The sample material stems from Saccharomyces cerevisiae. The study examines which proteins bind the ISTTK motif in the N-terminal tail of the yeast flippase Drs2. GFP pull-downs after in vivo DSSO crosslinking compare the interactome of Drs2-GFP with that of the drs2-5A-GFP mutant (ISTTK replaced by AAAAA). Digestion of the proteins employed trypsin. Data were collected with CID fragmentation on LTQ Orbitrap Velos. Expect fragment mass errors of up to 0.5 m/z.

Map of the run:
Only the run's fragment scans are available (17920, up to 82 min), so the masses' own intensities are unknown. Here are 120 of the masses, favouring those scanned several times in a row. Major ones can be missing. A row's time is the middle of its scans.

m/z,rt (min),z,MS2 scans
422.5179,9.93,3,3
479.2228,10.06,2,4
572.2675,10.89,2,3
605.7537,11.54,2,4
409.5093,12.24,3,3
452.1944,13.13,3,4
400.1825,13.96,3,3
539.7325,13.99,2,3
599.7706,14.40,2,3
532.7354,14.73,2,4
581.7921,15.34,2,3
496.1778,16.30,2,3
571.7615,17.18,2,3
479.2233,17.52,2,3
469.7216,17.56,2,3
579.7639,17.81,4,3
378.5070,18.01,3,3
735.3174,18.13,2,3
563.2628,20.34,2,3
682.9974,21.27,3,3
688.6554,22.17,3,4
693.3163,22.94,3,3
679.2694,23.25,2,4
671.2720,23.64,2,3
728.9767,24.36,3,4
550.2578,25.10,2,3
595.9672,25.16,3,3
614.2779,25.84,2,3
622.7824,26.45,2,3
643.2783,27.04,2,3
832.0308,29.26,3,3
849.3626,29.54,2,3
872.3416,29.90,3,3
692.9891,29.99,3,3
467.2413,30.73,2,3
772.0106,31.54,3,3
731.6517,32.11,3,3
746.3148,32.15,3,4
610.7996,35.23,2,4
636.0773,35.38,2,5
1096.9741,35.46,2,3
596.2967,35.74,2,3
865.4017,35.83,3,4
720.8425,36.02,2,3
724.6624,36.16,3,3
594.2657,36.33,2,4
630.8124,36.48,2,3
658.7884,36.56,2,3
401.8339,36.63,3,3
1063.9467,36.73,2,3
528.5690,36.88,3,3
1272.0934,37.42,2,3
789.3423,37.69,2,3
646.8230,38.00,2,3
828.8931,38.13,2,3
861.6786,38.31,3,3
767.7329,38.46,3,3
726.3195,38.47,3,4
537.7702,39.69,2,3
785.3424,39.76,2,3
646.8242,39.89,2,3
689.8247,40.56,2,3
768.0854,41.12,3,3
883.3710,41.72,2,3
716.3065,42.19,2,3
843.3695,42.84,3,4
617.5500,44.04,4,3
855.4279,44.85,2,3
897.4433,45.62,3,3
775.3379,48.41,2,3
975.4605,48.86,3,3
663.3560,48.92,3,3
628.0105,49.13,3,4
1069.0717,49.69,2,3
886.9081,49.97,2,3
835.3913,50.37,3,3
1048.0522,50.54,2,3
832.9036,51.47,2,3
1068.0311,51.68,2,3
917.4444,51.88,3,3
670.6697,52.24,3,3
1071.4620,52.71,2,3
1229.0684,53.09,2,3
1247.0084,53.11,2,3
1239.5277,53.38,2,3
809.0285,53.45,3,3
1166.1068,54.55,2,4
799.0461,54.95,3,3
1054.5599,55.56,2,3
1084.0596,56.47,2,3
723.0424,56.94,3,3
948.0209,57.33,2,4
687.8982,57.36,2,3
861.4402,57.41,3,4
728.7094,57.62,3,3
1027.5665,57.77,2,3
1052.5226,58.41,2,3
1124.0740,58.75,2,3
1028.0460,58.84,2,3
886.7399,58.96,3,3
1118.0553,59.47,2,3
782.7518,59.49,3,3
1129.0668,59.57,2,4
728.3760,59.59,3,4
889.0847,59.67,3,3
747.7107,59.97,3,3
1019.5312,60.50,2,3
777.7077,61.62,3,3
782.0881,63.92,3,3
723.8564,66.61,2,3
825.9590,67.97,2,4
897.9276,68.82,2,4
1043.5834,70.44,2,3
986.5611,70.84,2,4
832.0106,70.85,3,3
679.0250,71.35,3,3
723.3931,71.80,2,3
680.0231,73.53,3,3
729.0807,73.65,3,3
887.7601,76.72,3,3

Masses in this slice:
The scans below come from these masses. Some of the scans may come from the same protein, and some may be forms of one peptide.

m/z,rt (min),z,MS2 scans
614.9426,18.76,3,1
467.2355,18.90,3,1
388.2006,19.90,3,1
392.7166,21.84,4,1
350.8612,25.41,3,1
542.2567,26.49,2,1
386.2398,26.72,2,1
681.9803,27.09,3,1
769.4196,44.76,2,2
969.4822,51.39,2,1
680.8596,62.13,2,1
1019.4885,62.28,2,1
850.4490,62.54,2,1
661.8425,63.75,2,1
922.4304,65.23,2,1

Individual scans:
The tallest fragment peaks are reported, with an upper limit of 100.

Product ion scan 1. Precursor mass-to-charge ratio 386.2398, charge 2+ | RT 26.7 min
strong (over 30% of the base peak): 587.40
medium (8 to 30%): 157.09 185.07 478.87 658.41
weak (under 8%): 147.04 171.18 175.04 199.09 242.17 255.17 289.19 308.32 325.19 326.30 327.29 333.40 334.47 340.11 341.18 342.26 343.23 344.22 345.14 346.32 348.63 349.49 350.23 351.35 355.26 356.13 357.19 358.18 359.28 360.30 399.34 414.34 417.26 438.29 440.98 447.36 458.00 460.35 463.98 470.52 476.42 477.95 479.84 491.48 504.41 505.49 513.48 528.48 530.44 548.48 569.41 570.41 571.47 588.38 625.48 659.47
Best candidate: no reliable match

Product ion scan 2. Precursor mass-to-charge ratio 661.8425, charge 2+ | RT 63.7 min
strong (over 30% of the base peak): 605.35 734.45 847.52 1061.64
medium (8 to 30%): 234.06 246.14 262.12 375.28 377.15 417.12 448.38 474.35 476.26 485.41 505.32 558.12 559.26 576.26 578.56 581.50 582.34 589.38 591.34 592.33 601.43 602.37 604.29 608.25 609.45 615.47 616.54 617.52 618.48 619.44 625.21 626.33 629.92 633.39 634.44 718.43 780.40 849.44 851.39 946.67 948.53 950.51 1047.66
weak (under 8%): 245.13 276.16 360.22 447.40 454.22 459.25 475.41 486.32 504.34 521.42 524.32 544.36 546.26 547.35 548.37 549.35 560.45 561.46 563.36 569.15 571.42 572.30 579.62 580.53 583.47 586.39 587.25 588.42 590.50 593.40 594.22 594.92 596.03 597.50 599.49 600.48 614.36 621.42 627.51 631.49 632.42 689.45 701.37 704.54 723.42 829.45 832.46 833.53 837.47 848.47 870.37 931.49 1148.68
Best candidate: NFDVLEMVVTR (0.99)
Source protein: Calcium-channel protein CCH1 (CCH1, P50077)
Peak labels: 276.16 [y2], 375.28 [y3], 474.35 [y4], 605.35 [y5], 734.45 [y6], 847.52 [y7], 946.67 [y8], 1061.64 [y9], 262.12 [b2], 377.15 [b3], 476.26 [b4], 589.38 [b5], 718.43 [b6], 849.44 [b7], 948.53 [b8], 1047.66 [b9], 1148.68 [b10], 829.45 [y7-H2O], 245.13 [b2-NH3], 360.22 [b3-NH3], 459.25 [b4-NH3], 571.42 [b5-H2O], 572.30 [b5-NH3], 701.37 [b6-NH3], 832.46 [b7-NH3], 931.49 [b8-NH3], 475.41 [y4 isotope], 590.50 [b5 isotope], 848.47 [y7 isotope]

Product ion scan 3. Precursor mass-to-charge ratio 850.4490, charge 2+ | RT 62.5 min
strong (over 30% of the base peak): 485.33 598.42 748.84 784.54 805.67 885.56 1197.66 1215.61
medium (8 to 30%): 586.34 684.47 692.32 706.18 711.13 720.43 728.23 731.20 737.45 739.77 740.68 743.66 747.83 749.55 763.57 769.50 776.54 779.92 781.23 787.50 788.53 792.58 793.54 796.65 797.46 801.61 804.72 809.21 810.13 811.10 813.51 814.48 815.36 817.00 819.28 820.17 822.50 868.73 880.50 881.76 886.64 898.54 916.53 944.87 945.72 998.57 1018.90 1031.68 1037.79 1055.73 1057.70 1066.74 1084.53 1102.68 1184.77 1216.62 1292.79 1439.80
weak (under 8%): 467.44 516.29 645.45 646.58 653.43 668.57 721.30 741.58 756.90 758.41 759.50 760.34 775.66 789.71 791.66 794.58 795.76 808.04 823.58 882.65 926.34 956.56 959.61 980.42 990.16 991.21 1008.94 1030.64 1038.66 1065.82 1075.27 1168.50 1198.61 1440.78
Best candidate: SAIDEEGLTWLPQLK (0.99)
Source protein: Calcium-channel protein CCH1 (CCH1, P50077)
Peak labels: 485.33 [y4], 598.42 [y5], 784.54 [y6], 885.56 [y7], 998.57 [y8], 1055.73 [y9], 1184.77 [y10], 516.29 [b5], 645.45 [b6], 916.53 [b9], 1102.68 [b10], 1215.61 [b11], 1440.78 [b13], 467.44 [y4-H2O], 797.46 [b8-H2O], 898.54 [b9-H2O], 1084.53 [b10-H2O], 1197.66 [b11-H2O], 787.50 [a8], 886.64 [y7 isotope], 1198.61 [b11-H2O isotope], 1216.62 [b11 isotope]

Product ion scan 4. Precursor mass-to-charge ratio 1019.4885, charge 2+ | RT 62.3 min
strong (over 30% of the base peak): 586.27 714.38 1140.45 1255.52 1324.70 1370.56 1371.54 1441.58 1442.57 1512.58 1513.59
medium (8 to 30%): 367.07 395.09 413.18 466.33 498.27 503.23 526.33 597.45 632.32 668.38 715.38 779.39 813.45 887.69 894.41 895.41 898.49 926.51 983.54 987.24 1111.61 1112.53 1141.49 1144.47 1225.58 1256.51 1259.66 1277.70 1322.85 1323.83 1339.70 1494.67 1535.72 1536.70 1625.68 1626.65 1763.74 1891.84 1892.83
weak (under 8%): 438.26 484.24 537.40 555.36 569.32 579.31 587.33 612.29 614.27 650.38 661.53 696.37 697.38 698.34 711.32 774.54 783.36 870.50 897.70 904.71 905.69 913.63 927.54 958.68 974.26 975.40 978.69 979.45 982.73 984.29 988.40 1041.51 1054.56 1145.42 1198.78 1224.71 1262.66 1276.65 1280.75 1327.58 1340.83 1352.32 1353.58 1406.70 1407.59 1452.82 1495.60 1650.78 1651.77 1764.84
Best candidate: VLSLIAADDMDDFEDLQK (0.99)
Source protein: Calcium-channel protein CCH1 (CCH1, P50077)
Peak labels: 503.23 [y4], 632.32 [y5], 779.39 [y6], 894.41 [y7], 1140.45 [y9], 1255.52 [y10], 1370.56 [y11], 1441.58 [y12], 1512.58 [y13], 1625.68 [y14], 813.45 [y14 2+], 913.63 [y16 2+], 413.18 [b4], 526.33 [b5], 597.45 [b6], 668.38 [b7], 783.36 [b8], 898.49 [b9], 1144.47 [b11], 1259.66 [b12], 1406.70 [b13], 1535.72 [b14], 1650.78 [b15], 1763.74 [b16], 1891.84 [b17], 614.27 [y5-H2O], 1353.58 [y11-NH3], 1494.67 [y13-H2O], 579.31 [b6-H2O], 650.38 [b7-H2O], 498.27 [a5], 569.32 [a6], 870.50 [a9], 895.41 [y7 isotope], 1141.49 [y9 isotope], 1145.42 [b11 isotope], 1256.51 [y10 isotope], 1371.54 [y11 isotope], 1407.59 [b13 isotope], 1442.57 [y12 isotope], 1513.59 [y13 isotope], 1536.70 [b14 isotope], 1626.65 [y14 isotope], 1651.77 [b15 isotope], 1764.84 [b16 isotope], 1892.83 [b17 isotope]

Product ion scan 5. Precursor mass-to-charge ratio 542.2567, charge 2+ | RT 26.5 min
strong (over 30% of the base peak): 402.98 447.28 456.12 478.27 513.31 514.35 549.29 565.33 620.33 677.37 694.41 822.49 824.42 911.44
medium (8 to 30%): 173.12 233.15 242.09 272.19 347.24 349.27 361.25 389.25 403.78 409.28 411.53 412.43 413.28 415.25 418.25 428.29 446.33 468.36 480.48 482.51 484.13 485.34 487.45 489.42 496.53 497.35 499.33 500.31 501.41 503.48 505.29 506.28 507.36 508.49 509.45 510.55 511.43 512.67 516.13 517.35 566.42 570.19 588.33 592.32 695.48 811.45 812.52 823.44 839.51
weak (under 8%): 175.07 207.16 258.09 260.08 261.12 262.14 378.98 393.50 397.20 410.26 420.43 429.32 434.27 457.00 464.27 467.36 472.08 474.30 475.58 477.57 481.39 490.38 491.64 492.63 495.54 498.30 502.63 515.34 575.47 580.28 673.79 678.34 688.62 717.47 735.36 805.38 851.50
Best candidate: TASFGAAESSR (0.99)
Source protein: Calcium-channel protein CCH1 (CCH1, P50077)
Peak labels: 175.07 [y1], 262.14 [y2], 349.27 [y3], 478.27 [y4], 549.29 [y5], 620.33 [y6], 677.37 [y7], 824.42 [y8], 911.44 [y9], 456.12 [y9 2+], 173.12 [b2], 260.08 [b3], 464.27 [b5], 735.36 [b8], 822.49 [b9], 242.09 [b3-H2O], 389.25 [b4-H2O], 446.33 [b5-H2O], 517.35 [b6-H2O], 588.33 [b7-H2O], 678.34 [y7 isotope], 823.44 [b9 isotope]

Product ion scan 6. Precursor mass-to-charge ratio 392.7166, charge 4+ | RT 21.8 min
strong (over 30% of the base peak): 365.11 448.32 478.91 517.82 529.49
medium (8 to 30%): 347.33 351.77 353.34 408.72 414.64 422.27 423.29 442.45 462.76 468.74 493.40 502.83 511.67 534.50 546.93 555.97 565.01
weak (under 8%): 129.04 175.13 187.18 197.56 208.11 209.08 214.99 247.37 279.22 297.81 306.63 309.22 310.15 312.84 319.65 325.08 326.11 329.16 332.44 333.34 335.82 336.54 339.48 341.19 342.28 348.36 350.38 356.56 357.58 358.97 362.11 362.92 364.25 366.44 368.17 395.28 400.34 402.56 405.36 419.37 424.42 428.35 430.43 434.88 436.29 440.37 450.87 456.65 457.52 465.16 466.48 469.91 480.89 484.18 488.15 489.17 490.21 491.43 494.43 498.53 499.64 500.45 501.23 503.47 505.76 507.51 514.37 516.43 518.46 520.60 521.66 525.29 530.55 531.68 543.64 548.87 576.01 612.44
Best candidate: QPTIATTDKPDRPK (0.99)
Source protein: Trafficking protein particle complex subunit 23 (TRS23, Q03784)
Peak labels: 400.34 [y3], 529.49 [y9 2+], 353.34 [y9 3+], 565.01 [y10 2+], 448.32 [y12 3+], 555.97 [y10-H2O 2+], 422.27 [b4-H2O], 493.40 [b5-H2O], 414.64 [b8 2+ or y11 3+], 442.45 [b12 3+ or y12-H2O 3+], 478.91 [y8 2+ or b9 2+], 423.29 [b4-H2O isotope], 494.43 [b5-H2O isotope]

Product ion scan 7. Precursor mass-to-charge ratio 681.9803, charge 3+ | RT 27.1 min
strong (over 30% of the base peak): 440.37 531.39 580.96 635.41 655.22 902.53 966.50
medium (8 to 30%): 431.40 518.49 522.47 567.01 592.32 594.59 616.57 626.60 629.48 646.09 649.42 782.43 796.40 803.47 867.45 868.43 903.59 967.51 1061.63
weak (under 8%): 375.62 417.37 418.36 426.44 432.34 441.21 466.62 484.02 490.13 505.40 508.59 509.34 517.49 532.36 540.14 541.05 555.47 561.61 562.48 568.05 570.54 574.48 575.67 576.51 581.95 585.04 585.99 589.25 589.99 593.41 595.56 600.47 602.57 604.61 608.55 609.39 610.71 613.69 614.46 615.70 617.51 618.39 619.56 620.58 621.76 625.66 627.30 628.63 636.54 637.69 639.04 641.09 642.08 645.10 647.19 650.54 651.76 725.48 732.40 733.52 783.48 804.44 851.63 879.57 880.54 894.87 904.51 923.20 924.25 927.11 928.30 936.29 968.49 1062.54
Best candidate: not identified

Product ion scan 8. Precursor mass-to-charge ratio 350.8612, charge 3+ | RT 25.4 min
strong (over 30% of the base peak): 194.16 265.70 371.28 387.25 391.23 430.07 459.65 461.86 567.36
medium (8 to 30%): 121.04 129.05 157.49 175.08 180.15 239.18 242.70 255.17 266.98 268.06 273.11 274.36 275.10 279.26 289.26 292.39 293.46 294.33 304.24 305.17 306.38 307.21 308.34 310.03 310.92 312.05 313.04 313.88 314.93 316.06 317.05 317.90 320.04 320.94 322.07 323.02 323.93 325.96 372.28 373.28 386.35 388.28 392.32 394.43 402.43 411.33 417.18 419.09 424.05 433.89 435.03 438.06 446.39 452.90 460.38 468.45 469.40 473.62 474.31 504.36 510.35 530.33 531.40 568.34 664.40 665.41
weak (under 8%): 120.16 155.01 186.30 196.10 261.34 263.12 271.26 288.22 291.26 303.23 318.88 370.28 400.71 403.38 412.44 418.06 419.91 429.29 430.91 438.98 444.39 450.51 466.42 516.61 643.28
Best candidate: KRFDLSER (0.99)
Source protein: Vacuolar protein sorting-associated protein 74 (VPS74, Q06385)
Peak labels: 175.08 [y1], 304.24 [y2], 391.23 [y3], 504.36 [y4], 461.86 [y7 2+], 274.36 [b4 2+], 430.07 [b7-H2O 2+], 120.16 [imm. F], 392.32 [y3 isotope]

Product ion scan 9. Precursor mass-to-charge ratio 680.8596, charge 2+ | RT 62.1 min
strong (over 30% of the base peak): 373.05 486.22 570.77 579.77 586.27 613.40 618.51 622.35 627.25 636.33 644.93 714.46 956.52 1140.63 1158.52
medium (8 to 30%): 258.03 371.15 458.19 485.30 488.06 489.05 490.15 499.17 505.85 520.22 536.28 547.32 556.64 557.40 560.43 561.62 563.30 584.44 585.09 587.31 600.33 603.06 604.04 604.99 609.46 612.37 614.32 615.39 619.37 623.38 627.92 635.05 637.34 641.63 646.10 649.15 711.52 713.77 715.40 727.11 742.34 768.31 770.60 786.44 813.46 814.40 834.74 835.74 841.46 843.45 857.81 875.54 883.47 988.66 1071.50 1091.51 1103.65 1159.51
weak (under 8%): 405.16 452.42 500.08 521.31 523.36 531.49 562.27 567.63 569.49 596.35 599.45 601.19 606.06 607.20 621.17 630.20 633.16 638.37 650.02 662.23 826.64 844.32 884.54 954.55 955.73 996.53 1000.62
Best candidate: AWDIKQTLDSLA (0.99)
Source protein: Phosphatidylethanolamine N-methyltransferase (CHO2, P05374)
Peak labels: 405.16 [y4], 619.37 [y6], 875.54 [y8], 988.66 [y9], 1103.65 [y10], 258.03 [b2], 373.05 [b3], 486.22 [b4], 614.32 [b5], 742.34 [b6], 843.45 [b7], 956.52 [b8], 1071.50 [b9], 1158.52 [b10], 579.77 [b10 2+], 596.35 [b5-H2O], 1140.63 [b10-H2O], 458.19 [a4], 636.33 [b11 2+ or y11-H2O 2+], 844.32 [b7 isotope], 1159.51 [b10 isotope]

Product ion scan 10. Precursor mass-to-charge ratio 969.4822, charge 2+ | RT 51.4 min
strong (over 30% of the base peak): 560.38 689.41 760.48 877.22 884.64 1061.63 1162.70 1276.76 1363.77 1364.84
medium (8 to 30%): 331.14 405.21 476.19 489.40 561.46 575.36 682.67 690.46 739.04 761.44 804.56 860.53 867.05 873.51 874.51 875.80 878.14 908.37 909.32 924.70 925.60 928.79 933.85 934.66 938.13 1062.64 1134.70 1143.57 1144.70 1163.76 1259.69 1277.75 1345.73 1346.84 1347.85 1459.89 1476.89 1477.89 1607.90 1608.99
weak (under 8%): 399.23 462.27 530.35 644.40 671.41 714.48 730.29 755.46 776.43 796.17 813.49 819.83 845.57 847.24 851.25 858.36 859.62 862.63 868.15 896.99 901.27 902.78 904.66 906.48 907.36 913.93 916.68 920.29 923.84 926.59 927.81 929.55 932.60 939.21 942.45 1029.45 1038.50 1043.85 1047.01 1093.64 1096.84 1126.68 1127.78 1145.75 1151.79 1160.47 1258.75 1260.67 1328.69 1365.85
Best candidate: AVC[Carbamidomethyl]MLSNTTSIAEAWKR (0.99)
Source protein: Tubulin alpha-1 chain (TUB1, P09733)
Peak labels: 489.40 [y3], 560.38 [y4], 689.41 [y5], 760.48 [y6], 873.51 [y7], 1061.63 [y9], 1162.70 [y10], 1276.76 [y11], 1363.77 [y12], 682.67 [y12 2+], 1476.89 [y13], 739.04 [y13 2+], 1607.90 [y14], 804.56 [y14 2+], 884.64 [y15 2+], 331.14 [b3], 462.27 [b4], 575.36 [b5], 776.43 [b7], 671.41 [y5-H2O], 1144.70 [y10-H2O], 1258.75 [y11-H2O], 1259.69 [y11-NH3], 1345.73 [y12-H2O], 1459.89 [y13-NH3], 644.40 [b6-H2O], 860.53 [b8-NH3], 561.46 [y4 isotope], 690.46 [y5 isotope], 761.44 [y6 isotope], 874.51 [y7 isotope], 1062.64 [y9 isotope], 1163.76 [y10 isotope], 1260.67 [y11-NH3 isotope], 1277.75 [y11 isotope], 1364.84 [y12 isotope], 1477.89 [y13 isotope], 1608.99 [y14 isotope]

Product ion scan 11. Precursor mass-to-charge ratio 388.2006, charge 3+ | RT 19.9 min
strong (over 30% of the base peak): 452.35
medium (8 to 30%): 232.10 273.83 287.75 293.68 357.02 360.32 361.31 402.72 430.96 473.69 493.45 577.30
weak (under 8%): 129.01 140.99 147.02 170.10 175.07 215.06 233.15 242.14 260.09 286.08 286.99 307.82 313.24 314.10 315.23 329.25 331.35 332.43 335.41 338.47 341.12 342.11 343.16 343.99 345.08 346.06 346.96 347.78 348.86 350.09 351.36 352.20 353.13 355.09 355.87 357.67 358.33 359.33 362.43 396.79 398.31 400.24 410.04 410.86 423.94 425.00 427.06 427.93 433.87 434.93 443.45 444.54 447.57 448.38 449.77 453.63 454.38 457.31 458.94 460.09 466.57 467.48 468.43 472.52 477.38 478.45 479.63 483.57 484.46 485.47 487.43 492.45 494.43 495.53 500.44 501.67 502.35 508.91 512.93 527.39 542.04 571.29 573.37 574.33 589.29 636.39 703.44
Best candidate: C[Carbamidomethyl]VVTESRPSK (0.99)
Source protein: Translation initiation factor eIF2B subunit alpha (GCN3, P14741)
Peak labels: 574.33 [y5], 287.75 [y5 2+], 703.44 [y6], 402.72 [y7 2+], 452.35 [y8 2+], 260.09 [b2], 589.29 [b5], 232.10 [a2]

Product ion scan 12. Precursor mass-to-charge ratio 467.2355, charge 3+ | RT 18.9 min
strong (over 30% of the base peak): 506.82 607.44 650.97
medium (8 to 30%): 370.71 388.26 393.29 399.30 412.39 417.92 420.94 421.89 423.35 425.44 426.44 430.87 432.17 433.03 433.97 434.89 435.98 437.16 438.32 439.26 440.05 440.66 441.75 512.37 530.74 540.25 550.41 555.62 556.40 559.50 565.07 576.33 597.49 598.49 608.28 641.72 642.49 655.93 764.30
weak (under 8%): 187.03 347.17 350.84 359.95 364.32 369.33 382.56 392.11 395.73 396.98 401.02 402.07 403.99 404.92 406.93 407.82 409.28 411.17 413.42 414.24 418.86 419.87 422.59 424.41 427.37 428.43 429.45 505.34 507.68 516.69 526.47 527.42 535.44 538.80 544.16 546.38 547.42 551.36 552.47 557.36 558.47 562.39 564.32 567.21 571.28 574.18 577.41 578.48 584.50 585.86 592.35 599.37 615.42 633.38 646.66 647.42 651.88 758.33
Best candidate: VSNSPSSTDRPPR (0.99)
Source protein: Calcium-channel protein CCH1 (CCH1, P50077)
Peak labels: 369.33 [y3], 506.82 [y9 2+], 550.41 [y10 2+], 607.44 [y11 2+], 650.97 [y12 2+], 187.03 [b2], 388.26 [b4], 565.07 [b11 2+]

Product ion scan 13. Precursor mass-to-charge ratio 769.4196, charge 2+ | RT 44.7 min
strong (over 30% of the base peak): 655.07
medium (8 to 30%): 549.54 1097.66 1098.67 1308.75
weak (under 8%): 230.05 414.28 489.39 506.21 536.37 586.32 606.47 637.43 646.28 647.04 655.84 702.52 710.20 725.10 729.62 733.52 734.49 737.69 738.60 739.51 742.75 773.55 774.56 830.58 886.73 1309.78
Best candidate: TQPNPNIANVTAGLK (0.99)
Source protein: Alcohol dehydrogenase 4 (ADH4, P10127)
Peak labels: 489.39 [y5], 773.55 [y8], 1097.66 [y11], 549.54 [y11 2+], 606.47 [y12 2+], 1308.75 [y13], 655.07 [y13 2+], 774.56 [y8 isotope], 1098.67 [y11 isotope], 1309.78 [y13 isotope]

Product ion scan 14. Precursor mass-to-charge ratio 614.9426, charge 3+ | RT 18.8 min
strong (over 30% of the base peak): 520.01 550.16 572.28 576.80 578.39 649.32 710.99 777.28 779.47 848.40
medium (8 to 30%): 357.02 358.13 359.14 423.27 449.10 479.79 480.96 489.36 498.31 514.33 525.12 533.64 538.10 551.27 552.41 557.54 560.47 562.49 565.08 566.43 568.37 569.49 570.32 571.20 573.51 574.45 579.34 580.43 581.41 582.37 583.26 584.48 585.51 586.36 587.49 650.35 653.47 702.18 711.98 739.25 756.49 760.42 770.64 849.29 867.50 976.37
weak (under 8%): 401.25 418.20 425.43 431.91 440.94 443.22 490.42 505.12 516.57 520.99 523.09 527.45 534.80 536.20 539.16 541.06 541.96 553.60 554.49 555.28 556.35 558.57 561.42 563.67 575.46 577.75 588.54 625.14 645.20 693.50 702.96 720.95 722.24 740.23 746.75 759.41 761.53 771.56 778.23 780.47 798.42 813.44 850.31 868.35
Best candidate: DGLHDSNKQAQAENC[Carbamidomethyl]R (0.99)
Source protein: Protein SSO2 (SSO2, P39926)
Peak labels: 449.10 [y3], 578.39 [y4], 649.32 [y5], 777.28 [y6], 848.40 [y7], 976.37 [y8], 653.47 [y11 2+], 710.99 [y12 2+], 779.47 [y13 2+], 520.01 [y13 3+], 576.80 [y15 3+], 423.27 [b4], 739.25 [b7], 867.50 [b8], 498.31 [b9 2+], 579.34 [y4 isotope], 650.35 [y5 isotope], 778.23 [y6 isotope], 849.29 [y7 isotope], 868.35 [b8 isotope]

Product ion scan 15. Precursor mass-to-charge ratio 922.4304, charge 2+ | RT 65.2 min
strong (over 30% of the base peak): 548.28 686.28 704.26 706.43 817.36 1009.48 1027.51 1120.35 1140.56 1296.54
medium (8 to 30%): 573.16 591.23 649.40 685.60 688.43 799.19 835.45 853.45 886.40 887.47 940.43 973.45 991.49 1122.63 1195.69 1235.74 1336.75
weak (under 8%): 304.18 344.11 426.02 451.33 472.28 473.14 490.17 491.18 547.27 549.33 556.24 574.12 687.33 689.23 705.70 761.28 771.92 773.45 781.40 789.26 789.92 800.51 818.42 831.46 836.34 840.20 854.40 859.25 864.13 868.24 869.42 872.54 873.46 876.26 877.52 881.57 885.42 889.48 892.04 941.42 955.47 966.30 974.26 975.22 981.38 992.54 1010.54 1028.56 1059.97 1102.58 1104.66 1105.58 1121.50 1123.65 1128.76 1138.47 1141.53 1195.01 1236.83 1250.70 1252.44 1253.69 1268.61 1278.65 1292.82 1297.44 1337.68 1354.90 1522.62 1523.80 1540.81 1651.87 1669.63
Best candidate: no peptide assigned

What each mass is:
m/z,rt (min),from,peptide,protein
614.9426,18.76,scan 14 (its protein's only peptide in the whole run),DGLHDSNKQAQAENC[Carbamidomethyl]R,SSO2 (rests on one peptide)
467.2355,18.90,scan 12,VSNSPSSTDRPPR,CCH1
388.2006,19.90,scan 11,C[Carbamidomethyl]VVTESRPSK,GCN3
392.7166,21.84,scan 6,QPTIATTDKPDRPK,TRS23
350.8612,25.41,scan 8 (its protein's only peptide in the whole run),KRFDLSER,VPS74 (rests on one peptide)
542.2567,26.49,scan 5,TASFGAAESSR,CCH1
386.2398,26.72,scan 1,unknown,-
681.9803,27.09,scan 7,unknown,-
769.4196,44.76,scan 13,TQPNPNIANVTAGLK,ADH4
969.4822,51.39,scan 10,AVC[Carbamidomethyl]MLSNTTSIAEAWKR,TUB1
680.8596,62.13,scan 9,AWDIKQTLDSLA,CHO2
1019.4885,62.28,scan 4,VLSLIAADDMDDFEDLQK,CCH1
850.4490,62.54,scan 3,SAIDEEGLTWLPQLK,CCH1
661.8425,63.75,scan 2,NFDVLEMVVTR,CCH1
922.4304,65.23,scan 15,unknown,-

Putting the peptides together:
- Scans 2, 3, 4, 5 and 12: 5 peptides of Calcium-channel protein CCH1 (CCH1, P50077). These scans cover residues 108-118, 158-170, 174-191, 195-209 and 1940-1950 of its 2039 residues.